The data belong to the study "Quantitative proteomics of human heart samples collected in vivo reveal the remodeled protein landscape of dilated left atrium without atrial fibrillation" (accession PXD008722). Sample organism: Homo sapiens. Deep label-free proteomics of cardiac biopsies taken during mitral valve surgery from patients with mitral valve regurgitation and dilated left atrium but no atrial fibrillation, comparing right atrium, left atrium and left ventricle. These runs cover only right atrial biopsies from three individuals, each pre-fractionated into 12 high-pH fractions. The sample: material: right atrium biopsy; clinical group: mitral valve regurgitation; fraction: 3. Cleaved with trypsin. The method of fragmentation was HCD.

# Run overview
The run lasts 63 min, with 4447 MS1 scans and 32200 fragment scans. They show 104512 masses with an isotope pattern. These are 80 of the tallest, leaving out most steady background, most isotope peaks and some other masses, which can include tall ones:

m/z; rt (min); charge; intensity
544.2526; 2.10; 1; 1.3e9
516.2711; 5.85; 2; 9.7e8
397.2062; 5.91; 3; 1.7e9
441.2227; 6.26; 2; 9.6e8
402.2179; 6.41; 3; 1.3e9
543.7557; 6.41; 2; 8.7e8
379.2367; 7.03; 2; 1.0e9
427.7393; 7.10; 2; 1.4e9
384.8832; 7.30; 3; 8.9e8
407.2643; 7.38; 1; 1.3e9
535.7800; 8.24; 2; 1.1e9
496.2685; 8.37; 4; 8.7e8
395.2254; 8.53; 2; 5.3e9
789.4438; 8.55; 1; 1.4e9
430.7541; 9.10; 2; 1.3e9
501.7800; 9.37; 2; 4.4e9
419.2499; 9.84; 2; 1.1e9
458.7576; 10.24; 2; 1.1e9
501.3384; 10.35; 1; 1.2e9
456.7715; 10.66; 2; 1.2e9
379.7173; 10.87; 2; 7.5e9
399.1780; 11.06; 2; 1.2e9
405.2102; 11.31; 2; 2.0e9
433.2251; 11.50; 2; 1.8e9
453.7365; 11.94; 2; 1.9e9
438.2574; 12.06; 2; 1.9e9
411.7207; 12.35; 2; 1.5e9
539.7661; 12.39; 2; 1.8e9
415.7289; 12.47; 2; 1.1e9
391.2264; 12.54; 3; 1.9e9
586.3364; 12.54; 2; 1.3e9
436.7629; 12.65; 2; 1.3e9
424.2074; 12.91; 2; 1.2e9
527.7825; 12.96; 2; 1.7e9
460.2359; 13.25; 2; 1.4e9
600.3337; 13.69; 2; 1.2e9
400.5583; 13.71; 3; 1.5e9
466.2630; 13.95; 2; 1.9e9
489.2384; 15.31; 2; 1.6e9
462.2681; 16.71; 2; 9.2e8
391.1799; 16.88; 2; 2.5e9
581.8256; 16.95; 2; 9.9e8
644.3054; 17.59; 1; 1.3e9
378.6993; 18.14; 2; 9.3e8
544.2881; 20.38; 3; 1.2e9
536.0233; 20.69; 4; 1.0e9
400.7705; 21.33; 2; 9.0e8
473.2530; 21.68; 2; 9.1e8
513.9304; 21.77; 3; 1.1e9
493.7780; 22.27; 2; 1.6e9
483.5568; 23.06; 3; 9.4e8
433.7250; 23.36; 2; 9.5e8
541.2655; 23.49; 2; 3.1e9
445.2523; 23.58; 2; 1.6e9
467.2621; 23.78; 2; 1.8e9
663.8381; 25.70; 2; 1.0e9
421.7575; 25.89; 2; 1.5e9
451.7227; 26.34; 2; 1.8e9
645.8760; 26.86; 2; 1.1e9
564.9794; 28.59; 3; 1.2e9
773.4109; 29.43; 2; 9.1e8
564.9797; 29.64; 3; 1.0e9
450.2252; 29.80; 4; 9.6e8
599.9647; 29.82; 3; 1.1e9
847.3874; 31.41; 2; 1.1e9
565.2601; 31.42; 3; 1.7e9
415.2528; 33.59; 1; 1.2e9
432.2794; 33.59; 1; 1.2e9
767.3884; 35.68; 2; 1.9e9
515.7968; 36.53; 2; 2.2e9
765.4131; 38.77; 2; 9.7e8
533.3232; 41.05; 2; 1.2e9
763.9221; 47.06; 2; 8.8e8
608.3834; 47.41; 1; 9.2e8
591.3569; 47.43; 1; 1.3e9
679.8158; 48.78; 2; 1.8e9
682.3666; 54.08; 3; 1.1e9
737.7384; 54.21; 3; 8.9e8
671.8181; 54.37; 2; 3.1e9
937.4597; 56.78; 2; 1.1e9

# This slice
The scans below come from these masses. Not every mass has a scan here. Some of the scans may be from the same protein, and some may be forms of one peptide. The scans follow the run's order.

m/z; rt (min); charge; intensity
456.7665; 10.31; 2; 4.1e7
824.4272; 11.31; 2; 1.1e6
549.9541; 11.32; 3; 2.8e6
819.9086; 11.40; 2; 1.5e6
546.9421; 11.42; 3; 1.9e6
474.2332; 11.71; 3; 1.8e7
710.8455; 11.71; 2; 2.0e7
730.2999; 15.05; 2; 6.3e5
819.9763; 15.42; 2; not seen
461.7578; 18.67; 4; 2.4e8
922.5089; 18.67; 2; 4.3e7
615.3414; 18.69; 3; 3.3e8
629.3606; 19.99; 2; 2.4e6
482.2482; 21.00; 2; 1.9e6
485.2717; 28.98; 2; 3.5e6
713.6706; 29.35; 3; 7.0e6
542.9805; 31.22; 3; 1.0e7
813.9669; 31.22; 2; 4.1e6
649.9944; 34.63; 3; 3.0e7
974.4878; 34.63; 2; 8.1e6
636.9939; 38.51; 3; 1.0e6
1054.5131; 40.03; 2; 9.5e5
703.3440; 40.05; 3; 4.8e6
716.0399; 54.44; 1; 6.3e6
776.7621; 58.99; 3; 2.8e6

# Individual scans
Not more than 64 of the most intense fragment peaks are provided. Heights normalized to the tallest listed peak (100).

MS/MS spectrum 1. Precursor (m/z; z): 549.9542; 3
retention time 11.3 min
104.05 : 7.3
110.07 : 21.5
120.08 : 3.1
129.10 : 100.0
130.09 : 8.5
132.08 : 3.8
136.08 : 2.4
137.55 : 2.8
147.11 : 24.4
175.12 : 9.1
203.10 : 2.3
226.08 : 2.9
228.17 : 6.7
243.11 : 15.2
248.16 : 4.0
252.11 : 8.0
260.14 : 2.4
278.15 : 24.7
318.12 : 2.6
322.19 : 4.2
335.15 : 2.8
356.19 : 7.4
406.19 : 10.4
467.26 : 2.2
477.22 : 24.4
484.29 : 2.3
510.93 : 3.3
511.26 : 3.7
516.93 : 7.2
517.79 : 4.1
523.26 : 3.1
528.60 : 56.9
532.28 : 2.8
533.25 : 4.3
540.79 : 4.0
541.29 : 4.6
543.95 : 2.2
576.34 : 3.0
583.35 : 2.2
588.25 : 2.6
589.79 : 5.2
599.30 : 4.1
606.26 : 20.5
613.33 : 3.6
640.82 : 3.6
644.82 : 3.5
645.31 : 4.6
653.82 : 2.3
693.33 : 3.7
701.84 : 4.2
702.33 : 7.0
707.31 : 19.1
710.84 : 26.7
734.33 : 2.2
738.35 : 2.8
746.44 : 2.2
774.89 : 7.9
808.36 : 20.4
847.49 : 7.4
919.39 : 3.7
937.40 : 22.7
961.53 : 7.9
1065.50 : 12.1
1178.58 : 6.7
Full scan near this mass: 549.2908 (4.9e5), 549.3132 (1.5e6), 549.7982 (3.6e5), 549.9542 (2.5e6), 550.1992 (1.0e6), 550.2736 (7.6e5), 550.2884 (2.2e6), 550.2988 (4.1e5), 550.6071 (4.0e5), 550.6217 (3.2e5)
Labelled peaks: 175.12 (y1), 228.17 (b2), 318.12 (y2-17), 335.15 (y2), 356.19 (int NQL), 406.19 (y3), 477.22 (y4), 484.29 (int KNQL), 516.93 (y13(3+)), 533.25 (y9(2+)), 543.95 (p-18(3+)), 583.35 (b5), 588.25 (y5-18), 589.79 (y10(2+)), 606.26 (y5), 613.33 (b11-17(2+)), 644.82 (y11-18(2+)), 645.31 (y11-17(2+)), 653.82 (y11(2+)), 701.84 (y12-18(2+)), 702.33 (y12-17(2+)), 707.31 (y6), 710.84 (y12(2+)), 774.89 (y13(2+)), 808.36 (y7), 919.39 (y8-18), 937.40 (y8), 1065.50 (y9), 1178.58 (y10)
Likeliest peptide: VKNQLKETTEAAC[Carbamidomethyl]R
Reliability: 0.99

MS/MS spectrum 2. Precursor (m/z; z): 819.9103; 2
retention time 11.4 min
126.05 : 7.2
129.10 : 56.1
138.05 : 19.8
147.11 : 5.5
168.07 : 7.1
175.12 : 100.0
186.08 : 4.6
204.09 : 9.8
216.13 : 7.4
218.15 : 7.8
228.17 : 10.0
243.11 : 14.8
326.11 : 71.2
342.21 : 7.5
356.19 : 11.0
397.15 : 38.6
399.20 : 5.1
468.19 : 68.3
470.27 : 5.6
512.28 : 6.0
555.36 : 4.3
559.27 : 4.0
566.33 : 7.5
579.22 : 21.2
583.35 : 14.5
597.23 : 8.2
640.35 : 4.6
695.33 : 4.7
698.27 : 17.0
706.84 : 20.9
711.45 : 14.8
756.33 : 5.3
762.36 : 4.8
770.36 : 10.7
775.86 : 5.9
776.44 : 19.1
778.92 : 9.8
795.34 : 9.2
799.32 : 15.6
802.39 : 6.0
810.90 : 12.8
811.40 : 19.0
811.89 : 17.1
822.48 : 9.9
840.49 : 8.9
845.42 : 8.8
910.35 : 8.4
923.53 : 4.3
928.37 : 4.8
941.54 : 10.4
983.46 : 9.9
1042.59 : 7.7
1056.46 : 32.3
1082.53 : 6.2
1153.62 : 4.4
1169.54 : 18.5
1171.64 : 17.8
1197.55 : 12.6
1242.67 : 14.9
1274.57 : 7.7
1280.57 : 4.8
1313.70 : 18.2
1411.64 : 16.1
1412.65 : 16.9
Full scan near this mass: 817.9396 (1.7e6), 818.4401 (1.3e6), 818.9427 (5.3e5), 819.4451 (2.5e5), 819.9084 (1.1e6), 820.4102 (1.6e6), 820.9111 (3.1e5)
Against scan 1, this peptide measures about 9.03 Da lighter. The peaks in common include that scan's b2, b5 and y1. Shifted by that mass: scan 1's y2 to 326.11, y3 to 397.15, y4 to 468.19, y5 to 597.23, y6 to 698.27.
Labelled peaks: 175.12 (y1), 228.17 (b2), 243.11 (int NQ), 326.11 (y2), 342.21 (b3), 356.19 (int NQL), 397.15 (y3), 468.19 (y4), 470.27 (b4), 555.36 (a5), 566.33 (b5-17), 579.22 (y5-18), 583.35 (b5), 597.23 (y5), 698.27 (y6), 711.45 (b6), 799.32 (y7), 810.90 (p-18(2+)), 811.40 (p-17(2+)), 822.48 (b7-18), 840.49 (b7), 910.35 (y8-18), 923.53 (b8-18), 928.37 (y8), 941.54 (b8), 1042.59 (b9), 1056.46 (y9), 1153.62 (b10-18), 1169.54 (y10), 1171.64 (b10), 1242.67 (b11), 1280.57 (y11-17), 1313.70 (b12), 1411.64 (y12), 1412.65 (y12 M+1)
Likeliest peptide: VKNQLKETTEAAC[Trioxidation]R
Reliability: 0.85
Alternative assignments: something else, probability 0.15

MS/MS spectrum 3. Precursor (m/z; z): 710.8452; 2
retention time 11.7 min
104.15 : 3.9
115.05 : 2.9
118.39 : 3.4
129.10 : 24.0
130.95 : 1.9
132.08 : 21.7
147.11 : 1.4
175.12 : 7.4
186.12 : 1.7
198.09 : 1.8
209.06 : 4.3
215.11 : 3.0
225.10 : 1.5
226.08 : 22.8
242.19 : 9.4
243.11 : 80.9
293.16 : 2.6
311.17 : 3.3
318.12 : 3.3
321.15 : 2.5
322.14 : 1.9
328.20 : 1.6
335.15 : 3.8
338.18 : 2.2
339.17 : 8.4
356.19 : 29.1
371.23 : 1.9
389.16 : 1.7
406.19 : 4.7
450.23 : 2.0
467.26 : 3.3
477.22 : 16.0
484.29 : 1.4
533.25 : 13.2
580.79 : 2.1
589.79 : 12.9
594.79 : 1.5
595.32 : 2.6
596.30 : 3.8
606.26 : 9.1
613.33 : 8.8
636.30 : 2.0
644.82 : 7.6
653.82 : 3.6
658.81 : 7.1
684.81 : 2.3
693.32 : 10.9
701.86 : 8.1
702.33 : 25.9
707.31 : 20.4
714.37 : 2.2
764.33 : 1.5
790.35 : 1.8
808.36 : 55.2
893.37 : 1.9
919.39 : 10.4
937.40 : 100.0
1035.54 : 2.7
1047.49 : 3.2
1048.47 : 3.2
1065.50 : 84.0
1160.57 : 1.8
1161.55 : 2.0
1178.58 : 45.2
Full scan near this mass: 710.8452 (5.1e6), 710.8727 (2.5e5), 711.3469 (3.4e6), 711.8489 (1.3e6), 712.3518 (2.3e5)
Compared with scan 1, this peptide measures about 227.16 Da lighter. Recurring here: scan 1's y6, y7, y8, y9, y9(2+), y10, y10(2+) and y11(2+). Shifted by that mass: scan 1's b5 to 356.19 (b3 here).
Labelled peaks: 175.12 (y1), 215.11 (a2), 225.10 (b2-18), 226.08 (b2-17), 242.19 (int LK), 243.11 (b2), 318.12 (y2-17), 328.20 (a3), 335.15 (y2), 338.18 (b3-18), 339.17 (b3-17), 356.19 (b3), 371.23 (int LKE), 389.16 (y3-17), 406.19 (y3), 467.26 (b4-17), 477.22 (y4), 484.29 (b4), 533.25 (y9(2+)), 580.79 (y10-18(2+)), 589.79 (y10(2+)), 595.32 (b5-18), 596.30 (b5-17), 606.26 (y5), 613.33 (b5), 644.82 (y11-18(2+)), 653.82 (y11(2+)), 702.33 (p-17(2+)), 707.31 (y6), 714.37 (b6), 790.35 (y7-18), 808.36 (y7), 919.39 (y8-18), 937.40 (y8), 1047.49 (y9-18), 1048.47 (y9-17), 1065.50 (y9), 1160.57 (y10-18), 1161.55 (y10-17), 1178.58 (y10)
Likeliest peptide: NQLKETTEAAC[Carbamidomethyl]R
Reliability: 0.99

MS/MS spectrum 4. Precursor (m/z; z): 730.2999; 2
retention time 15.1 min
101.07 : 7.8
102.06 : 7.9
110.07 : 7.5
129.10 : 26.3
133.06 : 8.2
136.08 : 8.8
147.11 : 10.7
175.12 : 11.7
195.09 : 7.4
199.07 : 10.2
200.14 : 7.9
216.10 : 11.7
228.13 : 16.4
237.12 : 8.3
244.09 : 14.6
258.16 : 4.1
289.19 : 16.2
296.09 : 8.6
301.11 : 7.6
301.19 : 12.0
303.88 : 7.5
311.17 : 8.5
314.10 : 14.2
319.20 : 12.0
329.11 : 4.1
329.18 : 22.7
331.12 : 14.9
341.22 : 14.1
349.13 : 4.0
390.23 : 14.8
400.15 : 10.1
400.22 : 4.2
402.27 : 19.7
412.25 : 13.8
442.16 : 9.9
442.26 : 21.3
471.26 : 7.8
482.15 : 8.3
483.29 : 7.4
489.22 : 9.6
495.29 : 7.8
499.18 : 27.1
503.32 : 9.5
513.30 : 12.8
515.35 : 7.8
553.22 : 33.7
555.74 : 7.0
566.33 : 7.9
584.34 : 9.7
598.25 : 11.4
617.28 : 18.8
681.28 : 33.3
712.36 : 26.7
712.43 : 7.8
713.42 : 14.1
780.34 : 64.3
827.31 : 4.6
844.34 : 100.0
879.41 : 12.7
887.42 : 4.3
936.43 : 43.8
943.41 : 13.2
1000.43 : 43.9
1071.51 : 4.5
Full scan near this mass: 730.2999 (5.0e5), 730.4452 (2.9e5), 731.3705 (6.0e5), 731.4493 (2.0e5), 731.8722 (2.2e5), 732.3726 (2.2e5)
Labelled peaks: 101.07 (Imm-Q), 102.06 (a1), 136.08 (Imm-Y), 175.12 (y1), 199.07 (b2-18), 301.11 (int DQG), 314.10 (b3-18), 331.12 (int SDQ), 442.16 (b4-18), 489.22 (y4-64), 499.18 (b5-18), 553.22 (y4), 598.25 (b6-18), 617.28 (y5-64), 681.28 (y5), 780.34 (y6-64), 827.31 (y6-17), 844.34 (y6), 879.41 (y7-64), 936.43 (y8-64), 943.41 (y7), 1000.43 (y8)
Likeliest peptide: ESDQGVYQC[Carbamidomethyl]M[Oxidation]AR
Reliability: 0.99

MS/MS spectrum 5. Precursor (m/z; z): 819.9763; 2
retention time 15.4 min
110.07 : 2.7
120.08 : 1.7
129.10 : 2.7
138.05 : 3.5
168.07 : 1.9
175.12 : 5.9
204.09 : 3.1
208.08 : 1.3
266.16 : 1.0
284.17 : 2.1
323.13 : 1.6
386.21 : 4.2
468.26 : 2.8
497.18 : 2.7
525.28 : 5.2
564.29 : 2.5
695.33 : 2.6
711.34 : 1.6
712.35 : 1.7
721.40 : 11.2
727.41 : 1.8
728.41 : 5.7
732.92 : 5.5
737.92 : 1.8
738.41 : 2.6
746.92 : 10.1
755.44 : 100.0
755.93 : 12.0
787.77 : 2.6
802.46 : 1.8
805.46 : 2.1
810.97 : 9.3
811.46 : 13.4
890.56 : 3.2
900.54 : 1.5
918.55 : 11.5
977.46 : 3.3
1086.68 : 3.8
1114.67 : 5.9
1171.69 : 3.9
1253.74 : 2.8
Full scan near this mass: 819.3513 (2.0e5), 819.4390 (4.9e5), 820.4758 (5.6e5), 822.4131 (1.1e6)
Labelled peaks: 110.07 (Imm-H), 129.10 (y1-18), 266.16 (y2-18), 284.17 (y2), 386.21 (b3), 468.26 (y4), 525.28 (y5), 721.40 (y7), 732.92 (y14-18(2+)), 737.92 (b14-18(2+)), 738.41 (b14-17(2+)), 746.92 (b14(2+)), 805.46 (b7), 810.97 (p-18(2+)), 811.46 (p-17(2+)), 890.56 (a8), 900.54 (b8-18), 918.55 (b8), 1086.68 (a10), 1114.67 (b10), 1171.69 (b11), 1253.74 (y12)
Likeliest peptide: RTQPPPKLPVGPSHK
Reliability: 0.99

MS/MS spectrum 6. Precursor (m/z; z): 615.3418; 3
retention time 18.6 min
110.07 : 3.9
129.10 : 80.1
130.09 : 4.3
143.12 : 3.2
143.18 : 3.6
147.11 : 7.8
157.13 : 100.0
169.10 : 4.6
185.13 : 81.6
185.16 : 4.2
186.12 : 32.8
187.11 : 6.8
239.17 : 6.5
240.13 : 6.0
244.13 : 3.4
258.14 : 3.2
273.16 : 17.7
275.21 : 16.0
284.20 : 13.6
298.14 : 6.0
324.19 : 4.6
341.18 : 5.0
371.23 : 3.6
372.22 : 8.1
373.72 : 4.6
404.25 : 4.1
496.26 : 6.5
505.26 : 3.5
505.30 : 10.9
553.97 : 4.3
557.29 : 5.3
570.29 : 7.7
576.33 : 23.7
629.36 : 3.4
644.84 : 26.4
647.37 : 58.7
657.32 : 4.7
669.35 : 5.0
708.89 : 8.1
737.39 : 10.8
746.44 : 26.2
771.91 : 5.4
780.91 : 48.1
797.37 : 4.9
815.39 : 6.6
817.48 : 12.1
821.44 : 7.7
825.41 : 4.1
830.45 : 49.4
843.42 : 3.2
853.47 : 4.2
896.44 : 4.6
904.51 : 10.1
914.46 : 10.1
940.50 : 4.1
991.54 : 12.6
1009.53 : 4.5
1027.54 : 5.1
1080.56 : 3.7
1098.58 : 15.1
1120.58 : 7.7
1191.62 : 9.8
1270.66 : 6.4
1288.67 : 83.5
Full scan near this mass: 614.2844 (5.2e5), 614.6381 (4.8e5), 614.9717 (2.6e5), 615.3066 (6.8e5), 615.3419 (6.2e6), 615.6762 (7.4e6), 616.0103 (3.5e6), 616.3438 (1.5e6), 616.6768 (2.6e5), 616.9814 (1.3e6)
Labelled peaks: 129.10 (y1-18), 130.09 (y1-17), 147.11 (y1), 157.13 (a2), 169.10 (int PA), 185.13 (b2), 186.12 (int GK), 187.11 (int VS), 240.13 (int EK-18), 244.13 (int VSG), 258.14 (int EK), 273.16 (int SGK), 275.21 (y2), 284.20 (b3), 298.14 (int PAE), 324.19 (y6(2+)), 371.23 (b4), 372.22 (int VSGK), 373.72 (y7(2+)), 404.25 (y3), 505.26 (b11-18(2+)), 505.30 (y4), 553.97 (y17(3+)), 576.33 (y5), 629.36 (y6-18), 644.84 (y13(2+)), 647.37 (y6), 708.89 (y14(2+)), 737.39 (y15(2+)), 746.44 (y7), 771.91 (y16-18(2+)), 780.91 (y16(2+)), 817.48 (y8), 821.44 (y17-18(2+)), 830.45 (y17(2+)), 853.47 (b9), 904.51 (y9), 940.50 (b10), 991.54 (y10), 1009.53 (b11-18), 1027.54 (b11), 1080.56 (b12-18), 1098.58 (b12), 1120.58 (y11), 1191.62 (y12), 1270.66 (y13-18), 1288.67 (y13)
Likeliest peptide: ALVSGKPAESSAVAATEKK
Reliability: 0.99

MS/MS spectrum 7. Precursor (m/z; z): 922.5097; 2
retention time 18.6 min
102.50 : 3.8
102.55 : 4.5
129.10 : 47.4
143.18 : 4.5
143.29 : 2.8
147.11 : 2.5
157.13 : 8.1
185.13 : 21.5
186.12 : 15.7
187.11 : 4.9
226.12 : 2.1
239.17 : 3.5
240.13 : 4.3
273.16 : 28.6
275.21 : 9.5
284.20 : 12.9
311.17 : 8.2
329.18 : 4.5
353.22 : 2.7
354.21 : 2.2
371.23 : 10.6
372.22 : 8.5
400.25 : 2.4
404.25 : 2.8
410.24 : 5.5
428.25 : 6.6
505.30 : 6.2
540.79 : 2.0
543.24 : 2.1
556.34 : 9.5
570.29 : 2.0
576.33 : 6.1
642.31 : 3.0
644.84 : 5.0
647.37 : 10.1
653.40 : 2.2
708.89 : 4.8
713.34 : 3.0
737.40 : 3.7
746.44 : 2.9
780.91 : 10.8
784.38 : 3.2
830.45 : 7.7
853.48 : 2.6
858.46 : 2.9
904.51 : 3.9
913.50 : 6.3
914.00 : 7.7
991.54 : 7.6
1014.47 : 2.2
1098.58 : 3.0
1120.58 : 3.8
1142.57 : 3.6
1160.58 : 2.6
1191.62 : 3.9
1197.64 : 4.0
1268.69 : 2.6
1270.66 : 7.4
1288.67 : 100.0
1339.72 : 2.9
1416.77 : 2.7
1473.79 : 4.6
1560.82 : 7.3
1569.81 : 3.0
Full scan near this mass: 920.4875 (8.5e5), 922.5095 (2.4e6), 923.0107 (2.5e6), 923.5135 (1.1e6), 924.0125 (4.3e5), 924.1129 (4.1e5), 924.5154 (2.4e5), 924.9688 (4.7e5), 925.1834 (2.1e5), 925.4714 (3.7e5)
Same neutral mass as scan 6, at another charge and at about the same time. Recurring here: that scan's y11, y12, y13, y13(2+), y14(2+), y15(2+), y16(2+) and y17(2+).
Labelled peaks: 129.10 (y1-18), 147.11 (y1), 157.13 (a2), 185.13 (b2), 186.12 (int GK), 187.11 (int VS), 273.16 (int SGK), 275.21 (y2), 284.20 (b3), 329.18 (int SAVA), 353.22 (b4-18), 354.21 (int GKPA), 371.23 (b4), 372.22 (int VSGK), 400.25 (a5), 404.25 (y3), 410.24 (b5-18), 428.25 (b5), 505.30 (y4), 540.79 (b12-18(2+)), 543.24 (int PAESSA), 556.34 (b6), 576.33 (y5), 644.84 (y13(2+)), 647.37 (y6), 653.40 (b7), 708.89 (y14(2+)), 737.40 (y15(2+)), 746.44 (y7), 780.91 (y16(2+)), 830.45 (y17(2+)), 853.48 (b9), 904.51 (y9), 913.50 (p-18(2+)), 914.00 (p-18(2+) M+1), 991.54 (y10), 1098.58 (b12), 1120.58 (y11), 1191.62 (y12), 1197.64 (b13), 1268.69 (b14), 1270.66 (y13-18), 1288.67 (y13), 1339.72 (b15), 1416.77 (y14), 1473.79 (y15), 1560.82 (y16), 1569.81 (b17)
Likeliest peptide: ALVSGKPAESSAVAATEKK
Reliability: 0.99

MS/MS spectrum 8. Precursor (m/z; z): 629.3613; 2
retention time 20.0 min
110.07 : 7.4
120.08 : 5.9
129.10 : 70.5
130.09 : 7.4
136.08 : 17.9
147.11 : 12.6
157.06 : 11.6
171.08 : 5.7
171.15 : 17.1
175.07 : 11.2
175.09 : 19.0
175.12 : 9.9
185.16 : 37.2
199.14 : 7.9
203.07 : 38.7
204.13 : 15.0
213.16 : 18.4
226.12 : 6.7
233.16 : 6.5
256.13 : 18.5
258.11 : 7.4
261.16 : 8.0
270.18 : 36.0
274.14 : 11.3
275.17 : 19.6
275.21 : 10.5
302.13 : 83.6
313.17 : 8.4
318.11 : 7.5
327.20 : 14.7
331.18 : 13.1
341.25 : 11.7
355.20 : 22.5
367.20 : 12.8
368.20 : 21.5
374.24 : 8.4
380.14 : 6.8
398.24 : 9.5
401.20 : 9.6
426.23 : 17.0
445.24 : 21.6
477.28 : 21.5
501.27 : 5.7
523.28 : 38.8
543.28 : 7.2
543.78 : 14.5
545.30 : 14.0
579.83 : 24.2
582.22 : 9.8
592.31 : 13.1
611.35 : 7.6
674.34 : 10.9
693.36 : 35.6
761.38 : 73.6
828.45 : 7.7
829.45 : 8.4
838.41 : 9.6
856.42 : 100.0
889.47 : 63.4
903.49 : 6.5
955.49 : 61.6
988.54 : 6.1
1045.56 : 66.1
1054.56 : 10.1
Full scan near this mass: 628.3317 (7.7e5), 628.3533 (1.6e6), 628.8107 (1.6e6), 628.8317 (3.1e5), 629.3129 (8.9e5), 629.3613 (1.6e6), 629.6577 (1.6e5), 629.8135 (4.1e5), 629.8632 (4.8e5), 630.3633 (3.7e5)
Labelled peaks: 175.12 (y1), 185.16 (a2), 213.16 (b2), 270.18 (b3), 445.24 (y8(2+)), 523.28 (y10(2+)), 545.30 (y5), 579.83 (y11(2+)), 674.34 (y6), 761.38 (y7), 889.47 (y8), 988.54 (y9), 1045.56 (y10)
Likeliest peptide: VIGVKSEGEIAR
Reliability: 0.99

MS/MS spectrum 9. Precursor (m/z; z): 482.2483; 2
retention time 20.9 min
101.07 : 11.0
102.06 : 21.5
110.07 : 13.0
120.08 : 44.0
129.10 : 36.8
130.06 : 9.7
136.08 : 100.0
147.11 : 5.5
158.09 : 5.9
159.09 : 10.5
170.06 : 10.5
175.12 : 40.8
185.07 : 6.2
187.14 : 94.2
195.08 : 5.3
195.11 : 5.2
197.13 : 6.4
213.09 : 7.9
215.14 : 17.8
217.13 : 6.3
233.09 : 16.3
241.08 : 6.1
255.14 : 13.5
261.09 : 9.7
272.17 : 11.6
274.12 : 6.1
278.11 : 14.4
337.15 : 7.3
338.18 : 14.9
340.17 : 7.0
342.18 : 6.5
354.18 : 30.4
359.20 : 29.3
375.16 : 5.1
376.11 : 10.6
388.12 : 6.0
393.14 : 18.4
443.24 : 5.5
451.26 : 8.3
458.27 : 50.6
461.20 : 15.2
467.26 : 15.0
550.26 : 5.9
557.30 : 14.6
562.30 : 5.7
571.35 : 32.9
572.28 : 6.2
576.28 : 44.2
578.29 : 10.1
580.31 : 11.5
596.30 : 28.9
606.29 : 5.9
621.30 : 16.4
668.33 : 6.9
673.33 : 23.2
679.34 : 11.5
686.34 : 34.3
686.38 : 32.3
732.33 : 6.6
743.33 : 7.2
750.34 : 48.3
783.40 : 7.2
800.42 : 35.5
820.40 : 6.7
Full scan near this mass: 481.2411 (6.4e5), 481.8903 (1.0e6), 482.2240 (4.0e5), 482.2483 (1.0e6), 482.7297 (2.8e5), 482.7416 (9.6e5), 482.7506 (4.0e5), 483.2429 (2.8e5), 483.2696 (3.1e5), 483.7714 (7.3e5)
Labelled peaks: 136.08 (Imm-Y), 158.09 (y1-17), 175.12 (y1), 255.14 (y2-17), 261.09 (b2-17), 272.17 (y2), 278.11 (b2), 342.18 (y3-17), 359.20 (y3), 376.11 (b3-17), 393.14 (b3), 458.27 (y4), 571.35 (y5), 686.38 (y6), 783.40 (y7-17), 800.42 (y7)
Likeliest peptide: YNDLVSPR
Reliability: 0.99

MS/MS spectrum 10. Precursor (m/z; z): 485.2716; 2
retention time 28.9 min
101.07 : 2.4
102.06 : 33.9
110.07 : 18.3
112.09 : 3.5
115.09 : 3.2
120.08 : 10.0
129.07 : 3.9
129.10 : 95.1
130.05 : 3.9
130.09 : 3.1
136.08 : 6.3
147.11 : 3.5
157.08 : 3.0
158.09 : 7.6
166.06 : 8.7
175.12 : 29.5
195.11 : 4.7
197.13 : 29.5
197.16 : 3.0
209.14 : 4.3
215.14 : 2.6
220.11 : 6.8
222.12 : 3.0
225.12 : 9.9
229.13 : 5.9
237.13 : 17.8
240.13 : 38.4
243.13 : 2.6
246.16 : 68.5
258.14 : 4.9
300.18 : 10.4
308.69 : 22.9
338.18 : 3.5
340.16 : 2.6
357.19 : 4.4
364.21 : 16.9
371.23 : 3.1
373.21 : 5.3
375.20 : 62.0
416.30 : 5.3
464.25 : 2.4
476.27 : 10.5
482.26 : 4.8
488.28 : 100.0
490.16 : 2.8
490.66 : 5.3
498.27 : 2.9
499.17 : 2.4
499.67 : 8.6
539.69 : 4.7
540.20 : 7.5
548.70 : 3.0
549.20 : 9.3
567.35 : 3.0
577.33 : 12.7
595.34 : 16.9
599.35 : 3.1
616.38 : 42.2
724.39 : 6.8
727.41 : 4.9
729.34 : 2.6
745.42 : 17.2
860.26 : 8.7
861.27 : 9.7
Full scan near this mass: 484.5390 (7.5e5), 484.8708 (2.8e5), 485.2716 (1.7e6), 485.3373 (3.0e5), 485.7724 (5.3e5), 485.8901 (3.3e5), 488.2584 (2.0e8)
Labelled peaks: 101.07 (Imm-Q), 102.06 (Imm-E), 112.09 (Imm-R-17), 158.09 (y1-17), 175.12 (y1), 215.14 (int IE-28), 222.12 (b2-18), 225.12 (int IE-18), 229.13 (y2-17), 240.13 (b2), 243.13 (int IE), 246.16 (y2), 357.19 (y3-18), 371.23 (int KIE), 375.20 (y3), 464.25 (b4-18), 476.27 (p-18(2+)), 482.26 (b4), 488.28 (y4), 567.35 (a5), 577.33 (b5-18), 595.34 (b5), 724.39 (b6)
Likeliest peptide: [Gln->pyro-Glu]-QKIELEAR
Reliability: 0.98

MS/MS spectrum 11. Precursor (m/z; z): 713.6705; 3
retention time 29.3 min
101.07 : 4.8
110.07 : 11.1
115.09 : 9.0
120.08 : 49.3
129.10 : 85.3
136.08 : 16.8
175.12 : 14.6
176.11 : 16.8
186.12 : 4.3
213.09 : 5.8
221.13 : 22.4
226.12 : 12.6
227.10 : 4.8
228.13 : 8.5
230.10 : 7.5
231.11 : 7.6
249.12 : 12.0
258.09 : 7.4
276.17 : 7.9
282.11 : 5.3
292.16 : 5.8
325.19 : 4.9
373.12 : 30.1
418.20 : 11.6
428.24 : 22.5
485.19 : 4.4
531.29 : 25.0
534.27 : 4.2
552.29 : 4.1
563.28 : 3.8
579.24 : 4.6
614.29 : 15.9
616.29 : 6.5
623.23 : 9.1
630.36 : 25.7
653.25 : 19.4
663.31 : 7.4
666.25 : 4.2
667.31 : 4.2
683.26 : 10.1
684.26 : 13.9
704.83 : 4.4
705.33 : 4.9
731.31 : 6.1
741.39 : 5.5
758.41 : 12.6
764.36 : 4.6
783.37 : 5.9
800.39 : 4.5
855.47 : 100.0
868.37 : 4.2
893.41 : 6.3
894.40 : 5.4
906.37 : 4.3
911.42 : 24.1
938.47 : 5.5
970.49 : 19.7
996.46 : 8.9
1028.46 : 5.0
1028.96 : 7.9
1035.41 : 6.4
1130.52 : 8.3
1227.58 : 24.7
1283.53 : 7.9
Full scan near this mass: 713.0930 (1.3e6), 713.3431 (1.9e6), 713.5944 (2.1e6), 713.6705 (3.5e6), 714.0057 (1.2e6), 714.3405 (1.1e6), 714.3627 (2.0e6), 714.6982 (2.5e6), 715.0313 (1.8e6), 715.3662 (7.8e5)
Labelled peaks: 101.07 (Imm-Q), 120.08 (Imm-F), 136.08 (Imm-Y), 175.12 (y1), 186.12 (int GK), 213.09 (int DP), 221.13 (a2), 226.12 (int QP), 228.13 (int QV), 230.10 (int PC[Carbamidomethyl]-28), 231.11 (b2-18), 249.12 (b2), 258.09 (int PC[Carbamidomethyl]), 325.19 (int PQV), 373.12 (int PC[Carbamidomethyl]D), 418.20 (y3), 428.24 (y7(2+)), 531.29 (y4), 563.28 (b5), 614.29 (y10(2+)), 630.36 (y5), 741.39 (y6-17), 758.41 (y6), 783.37 (b7), 855.47 (y7), 893.41 (b8-18), 894.40 (b8-17), 911.42 (b8), 970.49 (y8), 1130.52 (y9), 1227.58 (y10), 1283.53 (b11)
Likeliest peptide: FTEGKGYQPC[Carbamidomethyl]DPQVIQDR selected as M+1
Reliability: 0.99

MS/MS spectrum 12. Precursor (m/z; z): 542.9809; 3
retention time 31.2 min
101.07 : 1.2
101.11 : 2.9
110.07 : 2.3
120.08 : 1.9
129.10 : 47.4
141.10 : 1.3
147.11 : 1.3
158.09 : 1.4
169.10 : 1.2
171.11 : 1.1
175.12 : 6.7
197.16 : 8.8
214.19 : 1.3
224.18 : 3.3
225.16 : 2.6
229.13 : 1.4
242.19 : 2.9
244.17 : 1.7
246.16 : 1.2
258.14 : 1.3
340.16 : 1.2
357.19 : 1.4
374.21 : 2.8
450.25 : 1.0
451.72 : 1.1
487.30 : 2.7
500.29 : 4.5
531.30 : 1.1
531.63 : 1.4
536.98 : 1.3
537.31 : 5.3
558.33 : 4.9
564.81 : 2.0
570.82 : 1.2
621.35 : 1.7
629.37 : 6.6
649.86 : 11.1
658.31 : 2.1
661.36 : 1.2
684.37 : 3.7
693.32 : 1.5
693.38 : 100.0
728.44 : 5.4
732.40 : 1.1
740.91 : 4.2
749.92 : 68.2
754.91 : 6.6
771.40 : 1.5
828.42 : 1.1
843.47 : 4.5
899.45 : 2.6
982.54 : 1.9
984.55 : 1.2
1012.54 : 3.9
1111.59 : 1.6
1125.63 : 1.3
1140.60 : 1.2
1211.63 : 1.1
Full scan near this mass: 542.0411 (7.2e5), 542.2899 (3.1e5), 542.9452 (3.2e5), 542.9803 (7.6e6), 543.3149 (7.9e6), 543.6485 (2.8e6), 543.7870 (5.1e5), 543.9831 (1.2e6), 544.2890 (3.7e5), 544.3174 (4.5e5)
Labelled peaks: 101.07 (Imm-Q), 101.11 (a1), 158.09 (y1-17), 171.11 (int GL), 175.12 (y1), 214.19 (a2), 224.18 (b2-18), 225.16 (b2-17), 229.13 (y2-17), 242.19 (b2), 246.16 (y2), 258.14 (int LSG), 357.19 (y3-17), 374.21 (y3), 450.25 (b8(2+)), 487.30 (y4), 500.29 (y9(2+)), 536.98 (p-18(3+)), 537.31 (p-17(3+)), 558.33 (y5), 564.81 (y10(2+)), 570.82 (b11(2+)), 621.35 (y11(2+)), 629.37 (y6), 649.86 (y12(2+)), 684.37 (y13-18(2+)), 693.38 (y13(2+)), 728.44 (y7), 740.91 (y14-18(2+)), 749.92 (y14(2+)), 843.47 (y8), 982.54 (y9-17), 1111.59 (y10-17)
Likeliest peptide: KLSGLERDVAAIQAR
Reliability: 0.99

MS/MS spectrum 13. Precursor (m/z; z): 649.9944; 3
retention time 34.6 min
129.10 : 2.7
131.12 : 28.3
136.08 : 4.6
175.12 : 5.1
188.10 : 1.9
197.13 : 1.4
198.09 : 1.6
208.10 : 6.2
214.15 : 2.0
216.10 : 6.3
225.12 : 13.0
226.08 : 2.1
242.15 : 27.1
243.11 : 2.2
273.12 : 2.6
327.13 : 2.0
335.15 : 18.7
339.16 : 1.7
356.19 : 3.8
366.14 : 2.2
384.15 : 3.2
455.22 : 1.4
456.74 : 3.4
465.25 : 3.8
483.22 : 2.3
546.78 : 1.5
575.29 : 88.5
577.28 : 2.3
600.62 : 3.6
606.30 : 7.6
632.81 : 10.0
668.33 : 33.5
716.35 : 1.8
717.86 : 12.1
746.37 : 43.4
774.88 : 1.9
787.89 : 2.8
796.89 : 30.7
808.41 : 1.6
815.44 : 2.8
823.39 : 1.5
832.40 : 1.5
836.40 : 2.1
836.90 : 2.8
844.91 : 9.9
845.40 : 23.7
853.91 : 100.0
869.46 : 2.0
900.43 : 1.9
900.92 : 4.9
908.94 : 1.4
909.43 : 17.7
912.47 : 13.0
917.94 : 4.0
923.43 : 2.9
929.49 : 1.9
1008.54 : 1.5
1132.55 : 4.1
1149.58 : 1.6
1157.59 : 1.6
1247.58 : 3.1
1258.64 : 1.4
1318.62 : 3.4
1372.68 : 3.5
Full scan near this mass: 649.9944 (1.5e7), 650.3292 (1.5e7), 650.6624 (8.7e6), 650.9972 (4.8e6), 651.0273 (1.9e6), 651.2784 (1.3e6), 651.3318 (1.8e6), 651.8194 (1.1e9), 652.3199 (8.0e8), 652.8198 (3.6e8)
Labelled peaks: 136.08 (Imm-Y), 175.12 (y1), 188.10 (int NT-28), 197.13 (int PV), 198.09 (int NT-18), 214.15 (a2), 216.10 (int NT), 225.12 (b2-17), 242.15 (b2), 243.11 (int QN), 273.12 (int NTG), 335.15 (y2), 339.16 (b3-17), 356.19 (b3), 456.74 (y7-17(2+)), 465.25 (y7(2+)), 546.78 (y8(2+)), 575.29 (y9(2+)), 577.28 (y4), 632.81 (y10(2+)), 668.33 (y11(2+)), 716.35 (y5-17), 717.86 (y12(2+)), 746.37 (y13(2+)), 787.89 (y14-18(2+)), 796.89 (y14(2+)), 844.91 (y15-18(2+)), 845.40 (y15-17(2+)), 853.91 (y15(2+)), 908.94 (y16-18(2+)), 909.43 (y16-17(2+)), 912.47 (y7-17), 917.94 (y16(2+)), 929.49 (y7), 1132.55 (y9-17), 1149.58 (y9), 1247.58 (y10-17), 1318.62 (y11-17)
Likeliest peptide: LQNTGVADGYPVRLEC[Carbamidomethyl]R
Reliability: 0.99

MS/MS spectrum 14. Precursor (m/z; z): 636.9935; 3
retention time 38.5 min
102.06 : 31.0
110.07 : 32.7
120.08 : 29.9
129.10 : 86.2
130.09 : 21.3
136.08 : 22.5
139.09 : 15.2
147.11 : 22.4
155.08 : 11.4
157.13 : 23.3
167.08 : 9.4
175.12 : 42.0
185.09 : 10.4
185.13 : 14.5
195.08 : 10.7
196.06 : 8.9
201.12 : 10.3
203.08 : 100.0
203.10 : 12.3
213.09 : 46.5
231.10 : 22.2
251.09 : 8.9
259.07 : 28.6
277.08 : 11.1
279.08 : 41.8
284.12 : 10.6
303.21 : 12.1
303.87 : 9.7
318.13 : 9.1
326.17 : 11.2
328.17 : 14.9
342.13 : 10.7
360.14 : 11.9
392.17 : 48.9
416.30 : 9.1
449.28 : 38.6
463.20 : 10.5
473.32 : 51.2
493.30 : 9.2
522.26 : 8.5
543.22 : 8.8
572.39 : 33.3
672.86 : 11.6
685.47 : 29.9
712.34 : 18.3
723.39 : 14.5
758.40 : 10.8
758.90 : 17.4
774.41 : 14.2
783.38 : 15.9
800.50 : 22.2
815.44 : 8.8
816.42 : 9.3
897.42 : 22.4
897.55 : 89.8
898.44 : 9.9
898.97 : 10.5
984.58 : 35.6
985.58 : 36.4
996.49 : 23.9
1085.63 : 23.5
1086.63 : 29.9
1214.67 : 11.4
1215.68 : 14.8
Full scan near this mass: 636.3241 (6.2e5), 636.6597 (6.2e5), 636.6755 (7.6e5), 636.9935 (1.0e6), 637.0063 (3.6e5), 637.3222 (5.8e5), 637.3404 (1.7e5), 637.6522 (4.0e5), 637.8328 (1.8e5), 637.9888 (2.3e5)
Labelled peaks: 102.06 (Imm-E), 175.12 (y1), 251.09 (a2), 279.08 (b2), 303.21 (y2), 318.13 (int ETS), 326.17 (int PDL), 328.17 (b3-64), 342.13 (int TEE-18), 360.14 (int TEE), 392.17 (b3), 416.30 (y3), 449.28 (y8(2+)), 463.20 (b4), 473.32 (y4), 572.39 (y5), 685.47 (y6), 758.40 (y14(2+)), 758.90 (y14(2+) M+1), 800.50 (y7), 897.55 (y8), 984.58 (y9), 985.58 (y9 M+1), 1085.63 (y10), 1086.63 (y10 M+1), 1214.67 (y11), 1215.68 (y11 M+1)
Likeliest peptide: M[Oxidation]MLATEETSPDLVGIKR selected as M+2
Reliability: 0.70
Alternative assignments: MM[Oxidation]LATEETSPDLVGIKR selected as M+2, probability 0.25
The fragments leave the site open.

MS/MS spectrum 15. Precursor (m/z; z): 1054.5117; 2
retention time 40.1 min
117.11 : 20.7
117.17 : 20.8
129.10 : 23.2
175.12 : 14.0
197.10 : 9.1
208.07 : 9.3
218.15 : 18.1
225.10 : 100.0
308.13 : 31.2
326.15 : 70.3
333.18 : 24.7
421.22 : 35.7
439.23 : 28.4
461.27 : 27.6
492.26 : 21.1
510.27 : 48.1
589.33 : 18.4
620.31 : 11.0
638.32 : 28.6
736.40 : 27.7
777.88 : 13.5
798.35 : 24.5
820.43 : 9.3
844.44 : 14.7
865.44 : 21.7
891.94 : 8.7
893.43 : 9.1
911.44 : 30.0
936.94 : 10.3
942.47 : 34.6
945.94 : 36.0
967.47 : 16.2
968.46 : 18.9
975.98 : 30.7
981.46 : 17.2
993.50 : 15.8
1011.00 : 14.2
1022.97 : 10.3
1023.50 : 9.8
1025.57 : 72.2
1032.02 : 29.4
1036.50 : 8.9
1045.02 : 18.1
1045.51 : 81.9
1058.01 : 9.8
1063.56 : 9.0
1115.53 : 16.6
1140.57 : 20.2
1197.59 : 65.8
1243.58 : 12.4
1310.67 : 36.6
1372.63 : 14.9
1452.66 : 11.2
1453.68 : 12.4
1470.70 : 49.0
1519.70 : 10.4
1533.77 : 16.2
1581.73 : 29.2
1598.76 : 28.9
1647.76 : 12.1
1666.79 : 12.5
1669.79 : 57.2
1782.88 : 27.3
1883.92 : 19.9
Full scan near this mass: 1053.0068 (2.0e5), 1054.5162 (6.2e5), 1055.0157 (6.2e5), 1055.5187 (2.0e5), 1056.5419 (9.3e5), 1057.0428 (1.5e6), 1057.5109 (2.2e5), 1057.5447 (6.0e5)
Labelled peaks: 129.10 (y1-18), 197.10 (a2), 218.15 (y2), 225.10 (b2), 308.13 (b3-18), 326.15 (b3), 333.18 (y3), 421.22 (b4-18), 439.23 (b4), 461.27 (y4), 492.26 (b5-18), 510.27 (b5), 589.33 (y5), 620.31 (b6-18), 638.32 (b6), 736.40 (y6), 798.35 (b7), 865.44 (y7), 891.94 (y15(2+)), 893.43 (b8-18), 911.44 (b8), 936.94 (b16-18(2+)), 942.47 (y16(2+)), 945.94 (b16(2+)), 968.46 (b9), 981.46 (b17(2+)), 993.50 (y8), 1011.00 (y17(2+)), 1045.51 (p-18(2+)), 1115.53 (b10), 1140.57 (y9), 1197.59 (y10), 1243.58 (b11), 1310.67 (y11), 1372.63 (b12), 1453.68 (y12-17), 1470.70 (y12), 1519.70 (b13), 1581.73 (y13-17), 1598.76 (y13), 1647.76 (b14), 1669.79 (y14), 1782.88 (y15), 1883.92 (y16)
Likeliest peptide: SHTLAQC[Carbamidomethyl]LGFQEFQKDAK
Reliability: 0.99

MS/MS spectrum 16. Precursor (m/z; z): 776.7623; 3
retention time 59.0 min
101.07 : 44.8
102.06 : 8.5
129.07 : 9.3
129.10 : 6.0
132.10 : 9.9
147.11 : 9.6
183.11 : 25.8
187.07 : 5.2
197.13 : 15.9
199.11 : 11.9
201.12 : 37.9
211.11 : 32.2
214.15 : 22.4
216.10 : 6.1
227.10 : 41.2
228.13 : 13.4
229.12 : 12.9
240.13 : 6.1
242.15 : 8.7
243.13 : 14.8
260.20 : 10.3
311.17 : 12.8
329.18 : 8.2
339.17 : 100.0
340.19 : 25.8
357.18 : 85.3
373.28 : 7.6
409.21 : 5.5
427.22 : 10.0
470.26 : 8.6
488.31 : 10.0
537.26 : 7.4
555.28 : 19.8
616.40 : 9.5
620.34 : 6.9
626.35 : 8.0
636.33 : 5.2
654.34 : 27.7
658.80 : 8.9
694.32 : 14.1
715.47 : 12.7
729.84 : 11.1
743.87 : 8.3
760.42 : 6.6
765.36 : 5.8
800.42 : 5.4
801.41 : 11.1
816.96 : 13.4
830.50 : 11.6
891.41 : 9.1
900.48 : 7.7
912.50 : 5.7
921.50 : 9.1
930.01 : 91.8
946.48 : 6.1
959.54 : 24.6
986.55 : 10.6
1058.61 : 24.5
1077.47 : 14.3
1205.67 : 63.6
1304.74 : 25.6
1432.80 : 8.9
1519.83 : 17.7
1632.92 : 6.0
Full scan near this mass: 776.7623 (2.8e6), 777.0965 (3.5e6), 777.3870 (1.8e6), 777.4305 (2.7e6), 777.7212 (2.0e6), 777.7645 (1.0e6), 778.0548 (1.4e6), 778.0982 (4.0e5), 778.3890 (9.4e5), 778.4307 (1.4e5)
Labelled peaks: 101.07 (Imm-Q), 102.06 (a1), 129.10 (y1-18), 147.11 (y1), 199.11 (int PE-28), 201.12 (a2), 211.11 (b2-18), 214.15 (int QI-28), 216.10 (int SQ), 227.10 (int PE), 228.13 (int VQ), 229.12 (b2), 242.15 (int QI), 243.13 (int EL), 260.20 (y2), 329.18 (a3), 339.17 (b3-18), 340.19 (int IPE), 357.18 (b3), 373.28 (y3), 427.22 (int PELS), 470.26 (b4), 488.31 (y4), 555.28 (int PELSQ), 616.40 (y5), 654.34 (int PELSQV), 715.47 (y6), 760.42 (y13(2+)), 816.96 (y14(2+)), 830.50 (y7), 921.50 (y16-17(2+)), 930.01 (y16(2+)), 959.54 (y8), 986.55 (y17(2+)), 1058.61 (y9), 1205.67 (y10), 1304.74 (y11), 1432.80 (y12), 1519.83 (y13), 1632.92 (y14)
Likeliest peptide: EVQIPELSQVFVEDVKDILK
Reliability: 0.99

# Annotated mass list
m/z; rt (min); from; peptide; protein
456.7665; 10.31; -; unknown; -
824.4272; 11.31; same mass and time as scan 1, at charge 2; VKNQLKETTEAAC[Carbamidomethyl]R; GSTK1
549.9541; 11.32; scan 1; VKNQLKETTEAAC[Carbamidomethyl]R; GSTK1
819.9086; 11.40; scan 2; VKNQLKETTEAAC[Trioxidation]R; GSTK1
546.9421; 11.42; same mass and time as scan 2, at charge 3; VKNQLKETTEAAC[Trioxidation]R; GSTK1
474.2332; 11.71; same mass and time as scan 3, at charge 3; NQLKETTEAAC[Carbamidomethyl]R; GSTK1
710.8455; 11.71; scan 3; NQLKETTEAAC[Carbamidomethyl]R; GSTK1
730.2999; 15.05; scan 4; ESDQGVYQC[Carbamidomethyl]M[Oxidation]AR; PXDNL
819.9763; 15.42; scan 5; RTQPPPKLPVGPSHK; NDUFA7
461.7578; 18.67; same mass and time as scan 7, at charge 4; ALVSGKPAESSAVAATEKK; NDUFA7
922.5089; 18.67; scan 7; ALVSGKPAESSAVAATEKK; NDUFA7
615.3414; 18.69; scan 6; ALVSGKPAESSAVAATEKK; NDUFA7
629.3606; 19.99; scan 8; VIGVKSEGEIAR; GDI2
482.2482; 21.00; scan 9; YNDLVSPR; PXDNL
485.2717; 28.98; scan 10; [Gln->pyro-Glu]-QKIELEAR; a variant or close relative of DST
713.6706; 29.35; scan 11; FTEGKGYQPC[Carbamidomethyl]DPQVIQDR selected as M+1; SPTB
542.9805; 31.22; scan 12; KLSGLERDVAAIQAR; SPTB
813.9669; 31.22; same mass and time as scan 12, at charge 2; KLSGLERDVAAIQAR; SPTB
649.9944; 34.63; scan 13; LQNTGVADGYPVRLEC[Carbamidomethyl]R; PALLD
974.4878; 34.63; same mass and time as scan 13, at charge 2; LQNTGVADGYPVRLEC[Carbamidomethyl]R; PALLD
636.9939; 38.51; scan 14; M[Oxidation]MLATEETSPDLVGIKR selected as M+2 (site uncertain); DST
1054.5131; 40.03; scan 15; SHTLAQC[Carbamidomethyl]LGFQEFQKDAK; SPTB
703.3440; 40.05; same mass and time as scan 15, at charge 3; SHTLAQC[Carbamidomethyl]LGFQEFQKDAK; SPTB
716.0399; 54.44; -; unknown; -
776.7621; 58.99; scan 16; EVQIPELSQVFVEDVKDILK; DST

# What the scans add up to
- Scans 1, 2 and 3: 2 peptides of Glutathione S-transferase kappa 1 (GSTK1, Q9Y2Q3). These scans cover residues 164-177 of its 226 residues.
- Scans 4 and 9: 2 peptides of Probable oxidoreductase PXDNL (PXDNL, A1KZ92). These scans cover residues 297-308 and 691-698 of its 1463 residues.
- Scans 5, 6 and 7: 2 peptides of NADH dehydrogenase [ubiquinone] 1 alpha subcomplex subunit 7 (NDUFA7, O95182). These scans cover residues 34-48 and 75-93 of its 113 residues.
- Scans 10, 14 and 16: 3 peptides of Dystonin (DST, Q03001) or of its close relatives.
- Scans 11, 12 and 15: 3 peptides of Spectrin beta chain, erythrocytic (SPTB, P11277). These scans cover residues 594-611, 996-1010 and 1161-1178 of its 2137 residues.